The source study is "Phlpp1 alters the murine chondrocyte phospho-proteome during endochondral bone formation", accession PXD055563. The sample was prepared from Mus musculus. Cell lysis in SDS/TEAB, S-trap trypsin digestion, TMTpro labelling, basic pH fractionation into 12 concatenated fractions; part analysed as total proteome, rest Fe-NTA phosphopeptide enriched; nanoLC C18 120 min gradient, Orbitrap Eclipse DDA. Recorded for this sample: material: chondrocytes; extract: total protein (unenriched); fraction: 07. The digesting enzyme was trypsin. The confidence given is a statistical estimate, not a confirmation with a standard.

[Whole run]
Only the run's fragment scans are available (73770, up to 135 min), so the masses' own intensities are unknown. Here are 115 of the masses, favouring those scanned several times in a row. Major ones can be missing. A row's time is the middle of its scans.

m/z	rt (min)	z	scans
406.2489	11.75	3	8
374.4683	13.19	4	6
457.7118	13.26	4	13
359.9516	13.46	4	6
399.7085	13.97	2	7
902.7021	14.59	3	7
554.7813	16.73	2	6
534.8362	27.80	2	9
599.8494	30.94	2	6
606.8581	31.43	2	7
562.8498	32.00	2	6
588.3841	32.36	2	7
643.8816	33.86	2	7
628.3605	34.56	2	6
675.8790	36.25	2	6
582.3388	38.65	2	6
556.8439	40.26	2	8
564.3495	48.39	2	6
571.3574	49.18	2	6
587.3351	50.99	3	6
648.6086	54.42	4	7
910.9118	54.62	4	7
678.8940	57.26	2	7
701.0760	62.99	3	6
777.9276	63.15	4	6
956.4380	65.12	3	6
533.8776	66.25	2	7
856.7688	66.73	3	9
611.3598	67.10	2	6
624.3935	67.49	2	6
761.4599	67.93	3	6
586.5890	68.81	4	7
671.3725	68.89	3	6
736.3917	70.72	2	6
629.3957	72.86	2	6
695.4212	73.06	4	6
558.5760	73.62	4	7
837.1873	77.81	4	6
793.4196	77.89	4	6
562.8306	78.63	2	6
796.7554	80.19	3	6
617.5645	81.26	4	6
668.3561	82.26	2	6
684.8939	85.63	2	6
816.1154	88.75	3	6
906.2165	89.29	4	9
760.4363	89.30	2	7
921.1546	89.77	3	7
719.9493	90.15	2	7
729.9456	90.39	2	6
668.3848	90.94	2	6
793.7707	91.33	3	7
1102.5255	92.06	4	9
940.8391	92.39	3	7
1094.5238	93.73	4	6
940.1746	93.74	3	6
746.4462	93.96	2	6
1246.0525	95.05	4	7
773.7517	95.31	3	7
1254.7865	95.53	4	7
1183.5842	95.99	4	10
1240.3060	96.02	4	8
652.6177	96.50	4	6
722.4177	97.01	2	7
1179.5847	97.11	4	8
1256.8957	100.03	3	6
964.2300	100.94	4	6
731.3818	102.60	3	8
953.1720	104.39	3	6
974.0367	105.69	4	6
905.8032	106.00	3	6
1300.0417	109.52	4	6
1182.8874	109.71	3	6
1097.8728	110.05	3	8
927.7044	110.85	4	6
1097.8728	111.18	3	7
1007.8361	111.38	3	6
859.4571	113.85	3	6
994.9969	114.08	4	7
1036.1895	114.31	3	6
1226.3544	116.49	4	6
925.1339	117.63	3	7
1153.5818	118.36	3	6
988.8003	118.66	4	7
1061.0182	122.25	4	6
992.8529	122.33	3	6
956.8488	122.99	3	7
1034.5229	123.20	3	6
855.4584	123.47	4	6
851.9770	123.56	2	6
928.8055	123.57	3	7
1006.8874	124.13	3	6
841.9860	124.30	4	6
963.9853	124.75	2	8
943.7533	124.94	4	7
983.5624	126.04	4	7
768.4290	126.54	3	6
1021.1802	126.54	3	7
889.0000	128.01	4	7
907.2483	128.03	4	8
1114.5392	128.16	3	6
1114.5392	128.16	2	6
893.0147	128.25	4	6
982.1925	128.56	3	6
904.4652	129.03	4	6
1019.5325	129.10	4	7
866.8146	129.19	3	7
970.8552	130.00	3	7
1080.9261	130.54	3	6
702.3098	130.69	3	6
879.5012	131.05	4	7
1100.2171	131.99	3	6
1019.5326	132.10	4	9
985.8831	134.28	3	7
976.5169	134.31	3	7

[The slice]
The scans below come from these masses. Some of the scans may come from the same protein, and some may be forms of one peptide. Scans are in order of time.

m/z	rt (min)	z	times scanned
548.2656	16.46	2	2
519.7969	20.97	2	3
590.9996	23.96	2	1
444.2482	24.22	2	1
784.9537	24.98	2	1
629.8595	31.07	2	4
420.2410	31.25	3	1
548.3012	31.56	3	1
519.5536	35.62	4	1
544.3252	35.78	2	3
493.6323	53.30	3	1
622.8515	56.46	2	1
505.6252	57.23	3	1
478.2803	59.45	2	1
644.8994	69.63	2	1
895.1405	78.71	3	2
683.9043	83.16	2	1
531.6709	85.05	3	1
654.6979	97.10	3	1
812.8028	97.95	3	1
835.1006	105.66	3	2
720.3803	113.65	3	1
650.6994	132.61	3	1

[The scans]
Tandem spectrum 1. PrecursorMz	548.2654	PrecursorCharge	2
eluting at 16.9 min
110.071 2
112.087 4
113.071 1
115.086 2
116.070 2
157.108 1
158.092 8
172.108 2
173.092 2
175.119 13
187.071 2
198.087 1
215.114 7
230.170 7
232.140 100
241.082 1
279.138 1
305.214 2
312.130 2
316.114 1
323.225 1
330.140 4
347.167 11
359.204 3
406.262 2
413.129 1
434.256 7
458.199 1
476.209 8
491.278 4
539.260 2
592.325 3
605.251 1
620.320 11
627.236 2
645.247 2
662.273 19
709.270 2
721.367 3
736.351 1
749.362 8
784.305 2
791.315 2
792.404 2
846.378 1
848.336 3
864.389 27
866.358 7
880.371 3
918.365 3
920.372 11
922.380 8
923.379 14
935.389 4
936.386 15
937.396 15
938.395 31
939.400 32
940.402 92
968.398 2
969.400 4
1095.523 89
Annotated peaks: 175.12 -> y1 +R | 232.14 -> y2 +G | 347.17 -> y3 +D | 476.21 -> y4 +E | 605.25 -> y5 +E | 662.27 -> y6 +G | 434.26 -> b1 +(+304.21)-E | 491.28 -> b2 +G | 620.32 -> b3 +E | 749.36 -> b4 +E | 864.39 -> b5 +D | 157.11 -> y1-H2O | 158.09 -> y1-NH3 | 215.11 -> y2-NH3 | 330.14 -> y3-NH3 | 458.20 -> y4-H2O | 645.25 -> y6-NH3 | 846.38 -> b5-H2O | 406.26 -> a1 | 592.33 -> a3 | 721.37 -> a4 | 539.26 -> parent-H2O++ | 1095.52 -> parent | 316.11 -> int(GEE) | 112.09 -> immonium R-NH3 | 305.21 -> intact tag
Proposed sequence: (+304.21)-EGEEDGR
Probability: 99%
From: Aspartate--tRNA ligase, cytoplasmic (Dars1, Q922B2) (or a close relative)

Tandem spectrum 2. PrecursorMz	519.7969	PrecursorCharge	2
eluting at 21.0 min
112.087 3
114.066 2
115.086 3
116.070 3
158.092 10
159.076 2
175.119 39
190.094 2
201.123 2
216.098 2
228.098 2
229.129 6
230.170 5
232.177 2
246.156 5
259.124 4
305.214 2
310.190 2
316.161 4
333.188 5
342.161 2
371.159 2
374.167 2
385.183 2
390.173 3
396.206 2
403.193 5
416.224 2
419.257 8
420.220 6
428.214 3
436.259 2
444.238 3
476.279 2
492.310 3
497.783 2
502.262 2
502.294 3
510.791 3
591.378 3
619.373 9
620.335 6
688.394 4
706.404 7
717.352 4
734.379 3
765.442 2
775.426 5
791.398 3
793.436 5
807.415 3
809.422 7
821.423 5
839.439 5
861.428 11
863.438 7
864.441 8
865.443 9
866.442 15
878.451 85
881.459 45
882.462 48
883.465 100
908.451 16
Annotated peaks: 175.12 -> y1 +R | 246.16 -> y2 +A | 333.19 -> y3 +S | 420.22 -> y4 +S | 620.34 -> y6 +TV | 419.26 -> b1 +(+304.21)-N | 619.37 -> b3 +TV | 706.40 -> b4 +S | 793.44 -> b5 +S | 158.09 -> y1-NH3 | 229.13 -> y2-NH3 | 316.16 -> y3-NH3 | 403.19 -> y4-NH3 | 502.26 -> y5-NH3 | 502.29 -> b2-H2O | 688.39 -> b4-H2O | 775.43 -> b5-H2O | 492.31 -> a2 | 591.38 -> a3 | 765.44 -> a5 | 510.79 -> parent-H2O++ | 112.09 -> immonium R-NH3 | 305.21 -> intact tag
Proposed sequence: (+304.21)-NTVSSAR
Probability: 95%
From: Actin-related protein 2/3 complex subunit 5 (Arpc5, Q9CPW4)

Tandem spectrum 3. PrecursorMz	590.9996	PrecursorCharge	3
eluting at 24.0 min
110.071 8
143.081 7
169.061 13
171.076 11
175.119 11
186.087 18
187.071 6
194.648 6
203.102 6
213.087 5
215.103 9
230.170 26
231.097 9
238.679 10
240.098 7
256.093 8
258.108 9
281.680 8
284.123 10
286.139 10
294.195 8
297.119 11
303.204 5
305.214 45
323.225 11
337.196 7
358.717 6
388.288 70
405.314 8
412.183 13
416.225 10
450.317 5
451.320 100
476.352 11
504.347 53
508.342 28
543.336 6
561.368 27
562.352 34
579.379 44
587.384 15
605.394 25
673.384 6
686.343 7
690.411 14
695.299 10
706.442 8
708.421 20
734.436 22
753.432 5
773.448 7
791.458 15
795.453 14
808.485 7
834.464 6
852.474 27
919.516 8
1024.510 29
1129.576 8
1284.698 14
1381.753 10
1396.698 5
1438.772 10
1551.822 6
Annotated peaks: 451.32 -> y1 +K(+304.21) | 579.38 -> y2 +Q | 708.42 -> y3 +E | 795.45 -> y4 +S | 852.47 -> y5 +G | 504.35 -> b2 +K(+304.21)A | 605.39 -> b3 +T | 303.20 -> b3++ | 734.44 -> b4 +E | 791.46 -> b5 +G | 919.52 -> b6 +Q | 561.37 -> y2-H2O | 562.35 -> y2-NH3 | 281.68 -> y2-NH3++ | 690.41 -> y3-H2O | 834.46 -> y5-H2O | 587.38 -> b3-H2O | 294.20 -> b3-H2O++ | 358.72 -> b4-H2O++ | 773.45 -> b5-H2O | 405.31 -> a1 | 476.35 -> a2 | 706.44 -> a4 | 169.06 -> int(EG-H2O) | 186.09 -> int(GQ) | 187.07 -> int(EG) | 203.10 -> int(TE-CO) | 213.09 -> int(TE-H2O) | 231.10 -> int(TE) | 240.10 -> int(EQ-H2O) | 258.11 -> int(EQ) | 305.21 -> intact tag
Proposed sequence: K(+304.21)ATEGQGSEQK(+304.21)
Probability: 98%
From: Antithrombin-III (SERPINC1, P41361, Bos taurus), a common contaminant

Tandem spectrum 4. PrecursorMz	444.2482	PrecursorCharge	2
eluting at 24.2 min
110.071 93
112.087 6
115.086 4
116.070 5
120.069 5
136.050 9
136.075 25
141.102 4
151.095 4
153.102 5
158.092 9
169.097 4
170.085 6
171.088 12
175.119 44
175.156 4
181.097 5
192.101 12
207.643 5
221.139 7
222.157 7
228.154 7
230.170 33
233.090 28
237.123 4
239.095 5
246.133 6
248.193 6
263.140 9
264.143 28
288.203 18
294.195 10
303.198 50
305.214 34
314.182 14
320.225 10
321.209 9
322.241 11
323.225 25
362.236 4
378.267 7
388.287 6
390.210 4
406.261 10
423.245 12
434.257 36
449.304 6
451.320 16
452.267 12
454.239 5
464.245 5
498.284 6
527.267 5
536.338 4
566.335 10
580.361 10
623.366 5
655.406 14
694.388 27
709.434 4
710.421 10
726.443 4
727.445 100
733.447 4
Annotated peaks: no assignments
Proposed sequence: unknown

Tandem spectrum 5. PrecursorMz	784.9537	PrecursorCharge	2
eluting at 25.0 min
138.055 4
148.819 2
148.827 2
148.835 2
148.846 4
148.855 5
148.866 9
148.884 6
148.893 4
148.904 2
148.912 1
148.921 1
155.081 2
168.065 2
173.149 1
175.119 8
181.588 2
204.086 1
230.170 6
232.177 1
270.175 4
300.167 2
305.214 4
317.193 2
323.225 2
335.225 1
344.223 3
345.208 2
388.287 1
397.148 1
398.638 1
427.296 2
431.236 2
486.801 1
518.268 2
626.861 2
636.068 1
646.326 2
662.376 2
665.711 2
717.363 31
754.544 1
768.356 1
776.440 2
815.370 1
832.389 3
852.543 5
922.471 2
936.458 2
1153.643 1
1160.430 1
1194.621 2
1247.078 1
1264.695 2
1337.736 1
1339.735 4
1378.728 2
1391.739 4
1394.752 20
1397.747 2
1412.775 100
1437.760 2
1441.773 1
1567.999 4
Annotated peaks: 175.12 -> y1 +R | 317.19 -> y3 +AA | 431.24 -> y4 +N | 518.27 -> y5 +S | 646.33 -> y6 +Q | 717.36 -> y7 +A | 832.39 -> y8 +D | 852.54 -> b2 +(+304.21)-K(+304.21)D | 626.86 -> b6++ | 662.38 -> b7++ +A | 300.17 -> y3-NH3 | 815.37 -> y8-NH3 | 776.44 -> parent-NH3++ | 305.21 -> intact tag
Proposed sequence: (+304.21)-K(+304.21)DAQSNAAR
Probability: 99%
From: ATP-dependent RNA helicase A (Dhx9, O70133)

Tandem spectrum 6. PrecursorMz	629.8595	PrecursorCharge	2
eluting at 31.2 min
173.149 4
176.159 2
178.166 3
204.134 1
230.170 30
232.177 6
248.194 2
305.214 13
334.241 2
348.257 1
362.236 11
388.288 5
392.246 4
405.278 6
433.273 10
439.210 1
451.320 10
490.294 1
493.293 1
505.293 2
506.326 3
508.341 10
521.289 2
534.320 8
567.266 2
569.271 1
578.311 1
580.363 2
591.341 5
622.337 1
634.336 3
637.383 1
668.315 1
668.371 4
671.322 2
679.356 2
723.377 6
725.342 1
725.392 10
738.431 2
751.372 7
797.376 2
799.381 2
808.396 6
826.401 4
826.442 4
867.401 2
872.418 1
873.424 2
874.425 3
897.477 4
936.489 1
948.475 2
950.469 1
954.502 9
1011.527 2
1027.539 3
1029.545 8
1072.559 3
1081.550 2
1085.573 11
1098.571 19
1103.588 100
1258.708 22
Annotated peaks: 451.32 -> y1 +K(+304.21) | 508.34 -> y2 +G | 668.37 -> y3 +C(+57.02) | 725.39 -> y4 +G | 826.44 -> y5 +T | 897.48 -> y6 +A | 362.24 -> b1 +(+304.21)-G | 433.27 -> b2 +A | 534.32 -> b3 +T | 591.34 -> b4 +G | 751.37 -> b5 +C(+57.02) | 808.40 -> b6 +G | 334.24 -> a1 | 405.28 -> a2 | 506.33 -> a3 | 723.38 -> a5 | 1258.71 -> parent | 305.21 -> intact tag
Proposed sequence: (+304.21)-GATGC(+57.02)GK(+304.21)
Probability: 99%
From: ATP-dependent RNA helicase A (Dhx9, O70133)

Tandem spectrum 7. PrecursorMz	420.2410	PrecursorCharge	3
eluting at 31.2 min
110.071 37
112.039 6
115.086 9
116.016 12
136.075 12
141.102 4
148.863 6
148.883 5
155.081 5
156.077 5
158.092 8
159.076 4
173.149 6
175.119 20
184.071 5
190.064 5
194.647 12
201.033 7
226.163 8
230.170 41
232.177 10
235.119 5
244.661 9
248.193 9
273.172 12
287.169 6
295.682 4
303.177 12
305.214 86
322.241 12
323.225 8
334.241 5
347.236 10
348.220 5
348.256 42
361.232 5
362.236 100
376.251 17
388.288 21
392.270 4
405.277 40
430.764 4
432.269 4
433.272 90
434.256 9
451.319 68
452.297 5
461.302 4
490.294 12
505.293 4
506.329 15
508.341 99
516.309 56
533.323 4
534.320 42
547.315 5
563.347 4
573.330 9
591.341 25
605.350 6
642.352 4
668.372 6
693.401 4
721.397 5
The same neutral mass as scan 6, in a different charge state and at about the same time. Shared peaks include that scan's b1, b2, b3, b4, y1, y2 and y3.
Annotated peaks: 451.32 -> y1 +K(+304.21) | 226.16 -> y1++ | 508.34 -> y2 +G | 668.37 -> y3 +C(+57.02) | 362.24 -> b1 +(+304.21)-G | 433.27 -> b2 +A | 534.32 -> b3 +T | 591.34 -> b4 +G | 516.31 -> b3-H2O | 573.33 -> b4-H2O | 334.24 -> a1 | 405.28 -> a2 | 506.33 -> a3 | 563.35 -> a4 | 159.08 -> int(TG) | 305.21 -> intact tag
Proposed sequence: (+304.21)-GATGC(+57.02)GK(+304.21)
Probability: 98%
From: ATP-dependent RNA helicase A (Dhx9, O70133)

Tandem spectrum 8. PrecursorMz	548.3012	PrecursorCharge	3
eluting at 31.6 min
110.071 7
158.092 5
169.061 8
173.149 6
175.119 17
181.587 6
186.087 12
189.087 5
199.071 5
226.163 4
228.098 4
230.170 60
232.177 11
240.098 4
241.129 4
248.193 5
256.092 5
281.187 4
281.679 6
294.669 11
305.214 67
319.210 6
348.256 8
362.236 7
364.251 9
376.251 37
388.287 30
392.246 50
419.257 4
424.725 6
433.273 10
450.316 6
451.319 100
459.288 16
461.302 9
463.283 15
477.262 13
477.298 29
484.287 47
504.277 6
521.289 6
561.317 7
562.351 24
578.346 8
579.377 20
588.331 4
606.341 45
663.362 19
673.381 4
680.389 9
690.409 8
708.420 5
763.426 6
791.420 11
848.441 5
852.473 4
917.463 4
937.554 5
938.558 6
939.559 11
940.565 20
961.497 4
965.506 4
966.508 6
Compared with scan 3, the neutral mass is about 128.10 Da lighter. Shared peaks include scan 3's y1, y2, y3 and y5. Moved by the same mass: scan 3's b2 to 376.25 (b1 here), b3 to 477.30 (b2 here), b4 to 606.34 (b3 here), b5 to 663.36 (b4 here), b6 to 791.42 (b5 here).
Annotated peaks: 451.32 -> y1 +K(+304.21) | 226.16 -> y1++ | 579.38 -> y2 +Q | 708.42 -> y3 +E | 852.47 -> y5 +GS | 376.25 -> b1 +(+304.21)-A | 477.30 -> b2 +T | 606.34 -> b3 +E | 663.36 -> b4 +G | 791.42 -> b5 +Q | 848.44 -> b6 +G | 562.35 -> y2-NH3 | 281.68 -> y2-NH3++ | 690.41 -> y3-H2O | 459.29 -> b2-H2O | 588.33 -> b3-H2O | 917.46 -> b7-H2O | 348.26 -> a1 | 578.35 -> a3 | 763.43 -> a5 | 305.21 -> intact tag
Proposed sequence: (+304.21)-ATEGQGSEQK(+304.21)
Probability: 99%
From: Antithrombin-III (SERPINC1, P41361, Bos taurus), a common contaminant

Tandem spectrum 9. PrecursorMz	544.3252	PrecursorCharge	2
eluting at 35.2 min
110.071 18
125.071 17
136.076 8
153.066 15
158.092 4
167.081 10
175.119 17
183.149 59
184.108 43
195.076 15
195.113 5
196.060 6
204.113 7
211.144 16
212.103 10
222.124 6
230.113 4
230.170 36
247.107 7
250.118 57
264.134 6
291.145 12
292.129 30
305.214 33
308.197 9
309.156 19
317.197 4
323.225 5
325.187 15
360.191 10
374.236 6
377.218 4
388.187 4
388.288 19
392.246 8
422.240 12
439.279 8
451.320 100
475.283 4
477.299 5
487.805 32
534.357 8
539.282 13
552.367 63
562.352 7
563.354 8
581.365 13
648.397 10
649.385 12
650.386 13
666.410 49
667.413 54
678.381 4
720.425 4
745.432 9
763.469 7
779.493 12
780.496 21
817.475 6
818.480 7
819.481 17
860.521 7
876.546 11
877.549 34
Annotated peaks: 451.32 -> y1 +K(+304.21) | 552.37 -> y2 +T | 666.41 -> y3 +N | 779.49 -> y4 +I | 876.55 -> y5 +P | 212.10 -> b2 +NP | 309.16 -> b3 +P | 422.24 -> b4 +I | 534.36 -> y2-H2O | 648.40 -> y3-H2O | 649.39 -> y3-NH3 | 195.08 -> b2-NH3 | 291.15 -> b3-H2O | 292.13 -> b3-NH3 | 184.11 -> a2 | 308.20 -> int(PPI) | 325.19 -> int(PIN) | 305.21 -> intact tag
Proposed sequence: NPPINTK(+304.21)
Probability: 98%
From: Actin-related protein 2/3 complex subunit 5 (Arpc5, Q9CPW4)

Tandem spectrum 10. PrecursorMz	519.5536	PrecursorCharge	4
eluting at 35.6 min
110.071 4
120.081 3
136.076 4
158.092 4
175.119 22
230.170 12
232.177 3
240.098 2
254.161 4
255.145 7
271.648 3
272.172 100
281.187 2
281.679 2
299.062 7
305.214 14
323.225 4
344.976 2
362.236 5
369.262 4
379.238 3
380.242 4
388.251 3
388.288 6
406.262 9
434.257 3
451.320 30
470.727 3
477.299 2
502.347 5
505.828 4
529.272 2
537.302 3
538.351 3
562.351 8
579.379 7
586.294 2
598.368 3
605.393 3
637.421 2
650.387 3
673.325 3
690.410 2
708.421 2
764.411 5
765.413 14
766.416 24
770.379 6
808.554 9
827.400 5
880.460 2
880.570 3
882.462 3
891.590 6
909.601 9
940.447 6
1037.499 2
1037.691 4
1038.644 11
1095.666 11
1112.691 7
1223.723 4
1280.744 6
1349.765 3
Against scan 3, this peptide measures about 304.21 Da heavier. The peaks in common include scan 3's y1, y2 and y3. Shifted by that mass: that scan's b2 to 808.55, b3 to 909.60, b4 to 1038.64, b5 to 1095.67, b6 to 1223.72.
Annotated peaks: 451.32 -> y1 +K(+304.21) | 579.38 -> y2 +Q | 708.42 -> y3 +E | 369.26 -> b1++ +(+304.21)-K(+304.21) | 808.55 -> b2 +A | 909.60 -> b3 +T | 1038.64 -> b4 +E | 1095.67 -> b5 +G | 1223.72 -> b6 +Q | 1280.74 -> b7 +G | 562.35 -> y2-NH3 | 281.68 -> y2-NH3++ | 690.41 -> y3-H2O | 891.59 -> b3-H2O | 1349.77 -> b8-H2O | 305.21 -> intact tag
Proposed sequence: (+304.21)-K(+304.21)ATEGQGSEQK(+304.21)
Probability: 99%
From: Antithrombin-III (SERPINC1, P41361, Bos taurus), a common contaminant

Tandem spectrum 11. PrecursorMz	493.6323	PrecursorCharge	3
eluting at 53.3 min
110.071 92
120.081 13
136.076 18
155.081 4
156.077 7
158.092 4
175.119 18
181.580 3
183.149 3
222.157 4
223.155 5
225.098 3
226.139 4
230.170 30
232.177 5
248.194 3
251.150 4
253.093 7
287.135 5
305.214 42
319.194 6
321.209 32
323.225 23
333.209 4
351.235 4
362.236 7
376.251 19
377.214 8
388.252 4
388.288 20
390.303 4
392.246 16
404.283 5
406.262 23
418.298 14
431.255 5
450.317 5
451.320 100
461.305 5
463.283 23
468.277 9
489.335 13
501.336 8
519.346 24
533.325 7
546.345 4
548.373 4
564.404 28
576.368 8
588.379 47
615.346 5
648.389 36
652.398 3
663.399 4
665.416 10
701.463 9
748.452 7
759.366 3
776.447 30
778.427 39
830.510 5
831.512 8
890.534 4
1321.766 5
Annotated peaks: 451.32 -> y1 +K(+304.21) | 564.40 -> y2 +L | 701.46 -> y3 +H | 351.24 -> y3++ | 392.25 -> b1 +(+304.21)-S | 463.28 -> b2 +A | 576.37 -> b3 +I | 663.40 -> b4 +S | 778.43 -> b5 +D | 548.37 -> a3 | 110.07 -> immonium H | 305.21 -> intact tag
Proposed sequence: (+304.21)-SAISDHLK(+304.21)
Probability: 99%
From: CGG triplet repeat-binding protein 1 (Cggbp1, Q8BHG9)

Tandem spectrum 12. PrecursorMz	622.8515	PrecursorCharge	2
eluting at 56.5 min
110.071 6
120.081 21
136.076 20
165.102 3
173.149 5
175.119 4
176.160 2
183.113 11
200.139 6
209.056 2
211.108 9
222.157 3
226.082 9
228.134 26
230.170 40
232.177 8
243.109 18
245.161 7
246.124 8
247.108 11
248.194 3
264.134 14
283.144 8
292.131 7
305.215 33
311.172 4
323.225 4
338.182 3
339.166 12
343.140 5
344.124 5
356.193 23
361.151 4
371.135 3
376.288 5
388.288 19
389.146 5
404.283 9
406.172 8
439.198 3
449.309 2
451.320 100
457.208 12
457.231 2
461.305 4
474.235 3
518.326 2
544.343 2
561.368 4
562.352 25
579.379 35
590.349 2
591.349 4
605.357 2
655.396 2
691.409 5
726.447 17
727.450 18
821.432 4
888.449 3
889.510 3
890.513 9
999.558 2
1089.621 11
Annotated peaks: 451.32 -> y1 +K(+304.21) | 579.38 -> y2 +Q | 726.45 -> y3 +F | 889.51 -> y4 +Y | 228.13 -> b2 +LN | 356.19 -> b3 +Q | 561.37 -> y2-H2O | 562.35 -> y2-NH3 | 211.11 -> b2-NH3 | 338.18 -> b3-H2O | 339.17 -> b3-NH3 | 200.14 -> a2 | 243.11 -> int(NQ) | 264.13 -> int(QY-CO) | 292.13 -> int(QY) | 406.17 -> int(NQY) | 439.20 -> int(QYF) | 120.08 -> immonium F | 136.08 -> immonium Y | 305.22 -> intact tag
Proposed sequence: LNQYFQK(+304.21)
Probability: 98%
From: ATP-dependent RNA helicase A (Dhx9, O70133)

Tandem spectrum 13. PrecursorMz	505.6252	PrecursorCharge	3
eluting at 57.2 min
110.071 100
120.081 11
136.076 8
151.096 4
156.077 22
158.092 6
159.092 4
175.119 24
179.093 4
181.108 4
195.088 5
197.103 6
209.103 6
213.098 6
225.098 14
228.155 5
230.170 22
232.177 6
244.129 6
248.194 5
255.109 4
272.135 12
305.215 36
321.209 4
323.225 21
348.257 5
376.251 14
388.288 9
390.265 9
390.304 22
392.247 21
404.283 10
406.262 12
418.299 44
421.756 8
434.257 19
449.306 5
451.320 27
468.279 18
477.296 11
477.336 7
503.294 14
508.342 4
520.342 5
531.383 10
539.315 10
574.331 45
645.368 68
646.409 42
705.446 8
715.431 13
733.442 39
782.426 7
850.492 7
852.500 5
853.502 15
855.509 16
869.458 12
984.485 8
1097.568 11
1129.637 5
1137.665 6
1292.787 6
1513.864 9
Annotated peaks: 175.12 -> y1 +R | 503.29 -> y4 +TLN | 574.33 -> y5 +A | 645.37 -> y6 +A | 782.43 -> y7 +H | 869.46 -> y8 +S | 984.49 -> y9 +D | 1097.57 -> y10 +L | 418.30 -> b1 +(+304.21)-I | 531.38 -> b2 +L | 646.41 -> b3 +D | 733.44 -> b4 +S | 158.09 -> y1-NH3 | 272.14 -> y2-NH3 | 715.43 -> b4-H2O | 390.30 -> a1 | 705.45 -> a4 | 181.11 -> int(HA-CO) | 197.10 -> int(SH-CO) | 209.10 -> int(HA) | 225.10 -> int(SH) | 244.13 -> int(AAT) | 110.07 -> immonium H | 305.22 -> intact tag
Proposed sequence: (+304.21)-ILDSHAATLNR
Probability: 99%
From: Acetyl-CoA carboxylase 1 (Acaca, Q5SWU9)

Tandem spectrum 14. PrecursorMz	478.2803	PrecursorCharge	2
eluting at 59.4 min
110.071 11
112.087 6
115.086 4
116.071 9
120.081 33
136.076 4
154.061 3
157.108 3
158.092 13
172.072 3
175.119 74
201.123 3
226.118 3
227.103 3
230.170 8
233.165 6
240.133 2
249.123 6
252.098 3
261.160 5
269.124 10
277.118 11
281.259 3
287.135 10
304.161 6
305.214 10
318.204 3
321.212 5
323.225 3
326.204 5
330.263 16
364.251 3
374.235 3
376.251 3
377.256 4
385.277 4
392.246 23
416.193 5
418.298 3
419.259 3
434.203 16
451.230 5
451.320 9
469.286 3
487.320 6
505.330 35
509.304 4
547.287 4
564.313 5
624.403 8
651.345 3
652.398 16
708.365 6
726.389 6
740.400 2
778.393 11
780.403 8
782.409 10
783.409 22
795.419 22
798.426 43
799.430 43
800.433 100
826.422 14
Annotated peaks: no assignments
Proposed sequence: no peptide assigned

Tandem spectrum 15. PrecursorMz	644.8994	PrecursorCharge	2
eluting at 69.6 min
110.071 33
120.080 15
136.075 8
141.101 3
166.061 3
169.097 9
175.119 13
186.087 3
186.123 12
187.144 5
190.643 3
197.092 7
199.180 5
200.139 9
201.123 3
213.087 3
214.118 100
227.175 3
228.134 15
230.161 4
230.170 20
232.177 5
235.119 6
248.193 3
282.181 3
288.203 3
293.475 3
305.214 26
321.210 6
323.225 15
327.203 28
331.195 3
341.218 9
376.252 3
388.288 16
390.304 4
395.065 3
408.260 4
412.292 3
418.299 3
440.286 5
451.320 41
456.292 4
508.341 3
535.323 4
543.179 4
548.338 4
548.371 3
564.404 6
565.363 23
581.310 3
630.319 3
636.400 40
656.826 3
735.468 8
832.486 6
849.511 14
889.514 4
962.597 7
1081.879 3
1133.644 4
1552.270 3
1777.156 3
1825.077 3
Annotated peaks: 451.32 -> y1 +K(+304.21) | 565.36 -> y2 +N | 636.40 -> y3 +A | 735.47 -> y4 +V | 849.51 -> y5 +N | 962.60 -> y6 +I | 214.12 -> b2 +VN | 327.20 -> b3 +I | 440.29 -> b4 +I | 548.34 -> y2-NH3 | 832.49 -> y5-NH3 | 197.09 -> b2-NH3 | 186.12 -> a2 | 412.29 -> a4 | 186.09 -> int(AN) | 199.18 -> int(II-CO) | 200.14 -> int(NI-CO) | 227.18 -> int(II) | 228.13 -> int(NI) | 341.22 -> int(NII) | 305.21 -> intact tag
Proposed sequence: VNIINVANK(+304.21)
Probability: 99%
From: Eukaryotic translation initiation factor 2A (Eif2a, Q8BJW6)

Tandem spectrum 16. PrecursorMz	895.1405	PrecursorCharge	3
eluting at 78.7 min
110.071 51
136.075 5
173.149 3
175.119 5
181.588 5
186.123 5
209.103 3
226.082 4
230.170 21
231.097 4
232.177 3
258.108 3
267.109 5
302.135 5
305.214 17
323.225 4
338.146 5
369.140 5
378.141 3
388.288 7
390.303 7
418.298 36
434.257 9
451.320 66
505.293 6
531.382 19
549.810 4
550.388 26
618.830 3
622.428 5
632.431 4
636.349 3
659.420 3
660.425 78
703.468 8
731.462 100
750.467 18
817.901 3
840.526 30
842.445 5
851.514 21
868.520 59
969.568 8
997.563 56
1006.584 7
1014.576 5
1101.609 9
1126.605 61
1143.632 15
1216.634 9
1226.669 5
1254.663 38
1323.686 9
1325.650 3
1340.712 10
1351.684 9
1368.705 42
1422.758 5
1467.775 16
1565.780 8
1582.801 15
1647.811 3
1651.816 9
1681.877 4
Annotated peaks: 451.32 -> y1 +K(+304.21) | 550.39 -> y2 +V | 750.47 -> y4 +EA | 851.51 -> y5 +T | 1014.58 -> y6 +Y | 1101.61 -> y7 +S | 1216.63 -> y8 +D | 418.30 -> b1 +(+304.21)-L | 531.38 -> b2 +L | 660.43 -> b3 +E | 731.46 -> b4 +A | 868.52 -> b5 +H | 997.56 -> b6 +E | 1126.61 -> b7 +E | 1254.66 -> b8 +Q | 1368.71 -> b9 +N | 1467.78 -> b10 +V | 1582.80 -> b11 +D | 618.83 -> b8-H2O++ | 1351.68 -> b9-NH3 | 1565.78 -> b11-NH3 | 1651.82 -> b12-H2O | 390.30 -> a1 | 632.43 -> a3 | 703.47 -> a4 | 840.53 -> a5 | 969.57 -> a6 | 1226.67 -> a8 | 1340.71 -> a9 | 209.10 -> int(AH) | 231.10 -> int(TE) | 258.11 -> int(EQ) | 267.11 -> int(HE) | 302.14 -> int(VDS) | 338.15 -> int(EAH) | 110.07 -> immonium H | 136.08 -> immonium Y | 305.21 -> intact tag
Proposed sequence: (+304.21)-LLEAHEEQNVDSYTEAVK(+304.21)
Probability: 99%
From: Alpha-soluble NSF attachment protein (Napa, Q9DB05)

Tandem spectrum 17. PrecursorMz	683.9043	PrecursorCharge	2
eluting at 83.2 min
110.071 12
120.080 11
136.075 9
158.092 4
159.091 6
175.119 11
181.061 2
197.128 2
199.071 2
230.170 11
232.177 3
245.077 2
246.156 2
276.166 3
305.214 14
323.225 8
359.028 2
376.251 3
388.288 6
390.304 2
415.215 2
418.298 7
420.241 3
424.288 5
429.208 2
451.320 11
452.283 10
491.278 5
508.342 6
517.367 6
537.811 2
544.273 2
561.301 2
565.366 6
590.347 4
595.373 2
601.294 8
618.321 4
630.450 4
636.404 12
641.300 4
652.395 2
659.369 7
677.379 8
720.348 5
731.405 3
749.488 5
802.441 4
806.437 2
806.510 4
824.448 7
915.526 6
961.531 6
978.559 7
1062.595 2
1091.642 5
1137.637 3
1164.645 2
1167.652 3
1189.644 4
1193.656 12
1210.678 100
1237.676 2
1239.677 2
Annotated peaks: 175.12 -> y1 +R | 276.17 -> y2 +T | 561.30 -> y5 +PST | 618.32 -> y6 +G | 731.41 -> y7 +I | 802.44 -> y8 +A | 915.53 -> y9 +I | 452.28 -> b1 +(+304.21)-F | 565.37 -> b2 +I | 636.40 -> b3 +A | 749.49 -> b4 +I | 806.51 -> b5 +G | 1091.64 -> b8 +PST | 158.09 -> y1-NH3 | 544.27 -> y5-NH3 | 601.29 -> y6-NH3 | 424.29 -> a1 | 120.08 -> immonium F | 305.21 -> intact tag
Proposed sequence: (+304.21)-FIAIGPSTTR
Probability: 99%
From: Uroporphyrinogen-III synthase (Uros, P51163)

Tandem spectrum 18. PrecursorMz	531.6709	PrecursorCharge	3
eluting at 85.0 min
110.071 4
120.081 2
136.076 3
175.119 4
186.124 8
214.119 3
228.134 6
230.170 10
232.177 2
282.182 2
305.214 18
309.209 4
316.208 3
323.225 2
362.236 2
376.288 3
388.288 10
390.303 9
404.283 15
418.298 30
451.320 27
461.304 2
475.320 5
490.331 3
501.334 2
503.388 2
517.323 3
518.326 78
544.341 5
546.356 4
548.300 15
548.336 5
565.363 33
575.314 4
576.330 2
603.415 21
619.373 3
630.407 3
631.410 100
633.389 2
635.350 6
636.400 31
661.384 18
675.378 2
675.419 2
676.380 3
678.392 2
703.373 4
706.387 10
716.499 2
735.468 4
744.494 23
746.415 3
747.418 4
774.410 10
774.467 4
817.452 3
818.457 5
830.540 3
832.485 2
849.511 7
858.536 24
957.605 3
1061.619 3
Relative to scan 15, the neutral mass is about 304.21 Da heavier. Recurring here: scan 15's y1, y2, y3, y4 and y5. Shifted by that mass: scan 15's b2 to 518.33, b3 to 631.41, b4 to 744.49.
Annotated peaks: 451.32 -> y1 +K(+304.21) | 565.36 -> y2 +N | 636.40 -> y3 +A | 735.47 -> y4 +V | 849.51 -> y5 +N | 404.28 -> b1 +(+304.21)-V | 518.33 -> b2 +N | 631.41 -> b3 +I | 744.49 -> b4 +I | 858.54 -> b5 +N | 957.61 -> b6 +V | 548.34 -> y2-NH3 | 619.37 -> y3-NH3 | 832.49 -> y5-NH3 | 376.29 -> a1 | 490.33 -> a2 | 603.42 -> a3 | 716.50 -> a4 | 830.54 -> a5 | 186.12 -> int(NV-CO) | 214.12 -> int(NV) | 228.13 -> int(NI) | 305.21 -> intact tag
Proposed sequence: (+304.21)-VNIINVANK(+304.21)
Probability: 99%
From: Eukaryotic translation initiation factor 2A (Eif2a, Q8BJW6)

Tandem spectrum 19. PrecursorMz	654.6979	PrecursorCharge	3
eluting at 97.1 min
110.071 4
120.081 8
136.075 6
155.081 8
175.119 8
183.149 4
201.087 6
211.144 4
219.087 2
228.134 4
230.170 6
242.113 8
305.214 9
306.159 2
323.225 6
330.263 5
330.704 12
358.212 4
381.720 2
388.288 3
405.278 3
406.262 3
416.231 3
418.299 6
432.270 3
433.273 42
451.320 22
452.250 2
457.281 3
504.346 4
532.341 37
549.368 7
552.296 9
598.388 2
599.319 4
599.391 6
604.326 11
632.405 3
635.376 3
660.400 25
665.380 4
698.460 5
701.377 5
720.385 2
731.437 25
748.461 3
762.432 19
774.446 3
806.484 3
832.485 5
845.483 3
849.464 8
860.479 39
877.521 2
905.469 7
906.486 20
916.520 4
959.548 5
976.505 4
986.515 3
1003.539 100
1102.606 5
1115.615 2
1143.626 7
Annotated peaks: 175.12 -> y1 +R | 306.16 -> y2 +M | 552.30 -> y4 +FV | 665.38 -> y5 +I | 762.43 -> y6 +P | 381.72 -> y6++ | 849.46 -> y7 +S | 906.49 -> y8 +G | 1003.54 -> y9 +P | 1102.61 -> y10 +V | 433.27 -> b1 +(+304.21)-Q | 532.34 -> b2 +V | 660.40 -> b3 +Q | 731.44 -> b4 +A | 860.48 -> b5 +E | 959.55 -> b6 +V | 416.23 -> y7-H2O++ | 986.52 -> y9-NH3 | 405.28 -> a1 | 504.35 -> a2 | 632.41 -> a3 | 832.49 -> a5 | 155.08 -> int(PG) | 183.15 -> int(PI-CO) | 201.09 -> int(AE) | 211.14 -> int(PI) | 228.13 -> int(VQ) | 242.11 -> int(PGS) | 358.21 -> int(PIF) | 452.25 -> int(PGSPI) | 457.28 -> int(PIFV) | 599.32 -> int(PGSPIF) | 120.08 -> immonium F | 305.21 -> intact tag
Proposed sequence: (+304.21)-QVQAEVPGSPIFVMR
Probability: 99%
From: Acetyl-CoA carboxylase 1 (Acaca, Q5SWU9)

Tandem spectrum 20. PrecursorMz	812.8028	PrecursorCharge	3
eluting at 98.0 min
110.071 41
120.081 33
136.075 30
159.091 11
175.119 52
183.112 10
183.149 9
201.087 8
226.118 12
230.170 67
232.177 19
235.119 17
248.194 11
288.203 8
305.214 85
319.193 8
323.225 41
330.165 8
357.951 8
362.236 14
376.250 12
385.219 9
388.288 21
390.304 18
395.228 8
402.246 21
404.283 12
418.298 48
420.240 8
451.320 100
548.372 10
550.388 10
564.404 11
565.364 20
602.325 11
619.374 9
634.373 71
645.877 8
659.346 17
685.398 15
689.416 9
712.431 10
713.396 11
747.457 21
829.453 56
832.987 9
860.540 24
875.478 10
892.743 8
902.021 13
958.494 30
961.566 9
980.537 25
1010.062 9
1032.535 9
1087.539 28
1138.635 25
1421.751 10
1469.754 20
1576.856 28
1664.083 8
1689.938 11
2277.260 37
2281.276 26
Annotated peaks: 175.12 -> y1 +R | 288.20 -> y2 +L | 402.25 -> y3 +N | 602.33 -> y5 +AE | 659.35 -> y6 +G | 829.45 -> y8 +GL | 958.49 -> y9 +E | 1087.54 -> y10 +E | 1576.86 -> y12 +GK(+304.21) | 1689.94 -> y13 +I | 902.02 -> y14++ +I | 1010.06 -> y16++ +TD | 418.30 -> b1 +(+304.21)-I | 634.37 -> b3 +TD | 747.46 -> b4 +I | 860.54 -> b5 +I | 832.99 -> b10++ | 385.22 -> y3-NH3 | 390.30 -> a1 | 330.17 -> int(TDI) | 619.37 -> int(GK(+304.21)E) | 305.21 -> intact tag
Proposed sequence: (+304.21)-ITDIIGK(+304.21)EEGLGAENLR
Probability: 99%
From: Acetyl-CoA carboxylase 1 (Acaca, Q5SWU9)

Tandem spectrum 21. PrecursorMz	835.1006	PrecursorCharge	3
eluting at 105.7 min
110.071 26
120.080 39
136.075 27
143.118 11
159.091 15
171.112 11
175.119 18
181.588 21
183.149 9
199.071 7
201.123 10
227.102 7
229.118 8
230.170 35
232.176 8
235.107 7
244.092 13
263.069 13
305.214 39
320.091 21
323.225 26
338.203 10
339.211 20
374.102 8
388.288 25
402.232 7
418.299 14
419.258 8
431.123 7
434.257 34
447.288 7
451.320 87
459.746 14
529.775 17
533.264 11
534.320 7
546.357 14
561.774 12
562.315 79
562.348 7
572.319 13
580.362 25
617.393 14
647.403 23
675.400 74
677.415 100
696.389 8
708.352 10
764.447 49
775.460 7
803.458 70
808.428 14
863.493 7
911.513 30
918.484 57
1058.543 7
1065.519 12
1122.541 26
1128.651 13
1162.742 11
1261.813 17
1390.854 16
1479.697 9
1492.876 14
Annotated peaks: 451.32 -> y1 +K(+304.21) | 580.36 -> y2 +E | 677.42 -> y3 +P | 339.21 -> y3++ | 764.45 -> y4 +S | 911.51 -> y5 +F | 434.26 -> b1 +(+304.21)-E | 562.32 -> b2 +Q | 675.40 -> b3 +L | 803.46 -> b4 +Q | 918.48 -> b5 +D | 1065.52 -> b6 +M(+15.99) | 1122.54 -> b7 +G | 1479.70 -> b10 +LED | 562.35 -> y2-H2O | 1058.54 -> b7-CH4SO | 534.32 -> a2 | 647.40 -> a3 | 775.46 -> a4 | 143.12 -> int(GL-CO) | 171.11 -> int(GL) | 201.12 -> int(DL-CO) | 227.10 -> int(PE) | 229.12 -> int(DL) | 235.11 -> int(FS) | 244.09 -> int(QD) | 263.07 -> int(DM(+15.99)) | 320.09 -> int(DM(+15.99)G) | 120.08 -> immonium F | 305.21 -> intact tag
Proposed sequence: (+304.21)-EQLQDM(+15.99)GLEDLFSPEK(+304.21)
Probability: 99%
From: Antithrombin-III (SERPINC1, P41361, Bos taurus), a common contaminant

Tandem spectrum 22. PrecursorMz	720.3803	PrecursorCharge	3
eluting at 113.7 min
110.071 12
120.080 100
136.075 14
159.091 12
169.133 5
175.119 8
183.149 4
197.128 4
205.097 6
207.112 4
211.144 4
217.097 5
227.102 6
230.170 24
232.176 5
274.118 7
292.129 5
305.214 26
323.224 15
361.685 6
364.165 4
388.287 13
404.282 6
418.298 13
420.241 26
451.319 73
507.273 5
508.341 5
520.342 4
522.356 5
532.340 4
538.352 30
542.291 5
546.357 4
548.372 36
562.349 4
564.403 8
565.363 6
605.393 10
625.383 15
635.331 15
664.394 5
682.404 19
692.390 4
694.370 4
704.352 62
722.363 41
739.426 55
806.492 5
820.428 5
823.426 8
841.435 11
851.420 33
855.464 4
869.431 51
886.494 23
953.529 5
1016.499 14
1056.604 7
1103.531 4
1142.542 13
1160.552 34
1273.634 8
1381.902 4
Annotated peaks: 451.32 -> y1 +K(+304.21) | 538.35 -> y2 +S | 625.38 -> y3 +S | 682.40 -> y4 +G | 739.43 -> y5 +G | 886.49 -> y6 +F | 1056.60 -> y8 +GL | 420.24 -> b1 +(+304.21)-N(+0.98) | 507.27 -> b2 +S | 635.33 -> b3 +Q | 722.36 -> b4 +S | 869.43 -> b5 +F | 1016.50 -> b6 +F | 1103.53 -> b7 +S | 1160.55 -> b8 +G | 1273.63 -> b9 +L | 520.34 -> y2-H2O | 664.39 -> y4-H2O | 704.35 -> b4-H2O | 851.42 -> b5-H2O | 1142.54 -> b8-H2O | 694.37 -> a4 | 841.44 -> a5 | 205.10 -> int(FG) | 274.12 -> int(FSG-H2O) | 292.13 -> int(FSG) | 120.08 -> immonium F | 305.21 -> intact tag
Proposed sequence: (+304.21)-N(+0.98)SQSFFSGLFGGSSK(+304.21)
Probability: 99%
From: Alpha-soluble NSF attachment protein (Napa, Q9DB05)

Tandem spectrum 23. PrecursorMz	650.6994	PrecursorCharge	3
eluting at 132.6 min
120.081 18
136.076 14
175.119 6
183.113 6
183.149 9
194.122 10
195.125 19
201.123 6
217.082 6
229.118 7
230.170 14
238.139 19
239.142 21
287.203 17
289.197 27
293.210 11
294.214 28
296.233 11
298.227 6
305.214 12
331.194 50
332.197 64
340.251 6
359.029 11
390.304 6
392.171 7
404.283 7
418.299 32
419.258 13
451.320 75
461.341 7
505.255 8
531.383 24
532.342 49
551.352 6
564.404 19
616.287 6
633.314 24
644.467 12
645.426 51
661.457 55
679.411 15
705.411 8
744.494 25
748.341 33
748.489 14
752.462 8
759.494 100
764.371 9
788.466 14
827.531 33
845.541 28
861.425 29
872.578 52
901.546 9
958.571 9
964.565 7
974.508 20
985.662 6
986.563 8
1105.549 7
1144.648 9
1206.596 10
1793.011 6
Annotated peaks: 175.12 -> y1 +R | 392.17 -> y3 +C(+57.02)G | 505.26 -> y4 +L | 633.31 -> y5 +Q | 748.34 -> y6 +D | 861.43 -> y7 +I | 974.51 -> y8 +L | 1105.55 -> y9 +M | 1206.60 -> y10 +T | 419.26 -> b1 +(+304.21)-N | 532.34 -> b2 +L | 645.43 -> b3 +L | 744.49 -> b4 +V | 845.54 -> b5 +T | 616.29 -> y5-NH3 | 827.53 -> b5-H2O | 958.57 -> b6-H2O | 305.21 -> intact tag
Proposed sequence: (+304.21)-NLLVTMLIDQLC(+57.02)GR
Probability: 99%
From: Acetyl-CoA carboxylase 1 (Acaca, Q5SWU9)

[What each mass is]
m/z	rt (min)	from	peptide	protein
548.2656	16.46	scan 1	(+304.21)-EGEEDGR	Dars1 (or a close relative)
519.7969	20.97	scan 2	(+304.21)-NTVSSAR	Arpc5
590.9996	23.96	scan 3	K(+304.21)ATEGQGSEQK(+304.21)	SERPINC1 of Bos taurus, a contaminant
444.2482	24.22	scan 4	unknown	-
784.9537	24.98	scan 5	(+304.21)-K(+304.21)DAQSNAAR	Dhx9
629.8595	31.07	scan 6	(+304.21)-GATGC(+57.02)GK(+304.21)	Dhx9
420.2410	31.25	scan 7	(+304.21)-GATGC(+57.02)GK(+304.21)	Dhx9
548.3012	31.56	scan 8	(+304.21)-ATEGQGSEQK(+304.21)	SERPINC1 of Bos taurus, a contaminant
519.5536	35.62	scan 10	(+304.21)-K(+304.21)ATEGQGSEQK(+304.21)	SERPINC1 of Bos taurus, a contaminant
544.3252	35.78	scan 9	NPPINTK(+304.21)	Arpc5
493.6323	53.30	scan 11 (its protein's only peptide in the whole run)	(+304.21)-SAISDHLK(+304.21)	Cggbp1 (rests on one peptide)
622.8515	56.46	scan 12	LNQYFQK(+304.21)	Dhx9
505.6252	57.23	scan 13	(+304.21)-ILDSHAATLNR	Acaca
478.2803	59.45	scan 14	unknown	-
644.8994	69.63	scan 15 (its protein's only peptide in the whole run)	VNIINVANK(+304.21)	Eif2a (rests on one peptide)
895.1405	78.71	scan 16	(+304.21)-LLEAHEEQNVDSYTEAVK(+304.21)	Napa
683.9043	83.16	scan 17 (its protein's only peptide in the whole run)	(+304.21)-FIAIGPSTTR	Uros (rests on one peptide)
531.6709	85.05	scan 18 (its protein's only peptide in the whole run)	(+304.21)-VNIINVANK(+304.21)	Eif2a (rests on one peptide)
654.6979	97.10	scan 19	(+304.21)-QVQAEVPGSPIFVMR	Acaca
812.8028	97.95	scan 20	(+304.21)-ITDIIGK(+304.21)EEGLGAENLR	Acaca
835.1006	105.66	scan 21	(+304.21)-EQLQDM(+15.99)GLEDLFSPEK(+304.21)	SERPINC1 of Bos taurus, a contaminant
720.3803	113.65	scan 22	(+304.21)-N(+0.98)SQSFFSGLFGGSSK(+304.21)	Napa
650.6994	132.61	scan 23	(+304.21)-NLLVTMLIDQLC(+57.02)GR	Acaca

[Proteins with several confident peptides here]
- Scans 2 and 9: 2 peptides of Actin-related protein 2/3 complex subunit 5 (Arpc5, Q9CPW4). These scans cover residues 4-10 and 61-67 of its 151 residues.
- Scans 3, 8, 10 and 21: 3 peptides of Antithrombin-III (SERPINC1, P41361, Bos taurus), a common contaminant. These scans cover residues 62-72 and 366-381 of its 465 residues.
- Scans 5, 6, 7 and 12: 3 peptides of ATP-dependent RNA helicase A (Dhx9, O70133). These scans cover residues 55-63, 187-193 and 413-419 of its 1380 residues.
- Scans 13, 19, 20 and 23: 4 peptides of Acetyl-CoA carboxylase 1 (Acaca, Q5SWU9). These scans cover residues 335-349, 943-953, 1037-1050 and 1781-1797 of its 2345 residues.
- Scans 16 and 22: 2 peptides of Alpha-soluble NSF attachment protein (Napa, Q9DB05). These scans cover residues 23-37 and 247-264 of its 295 residues.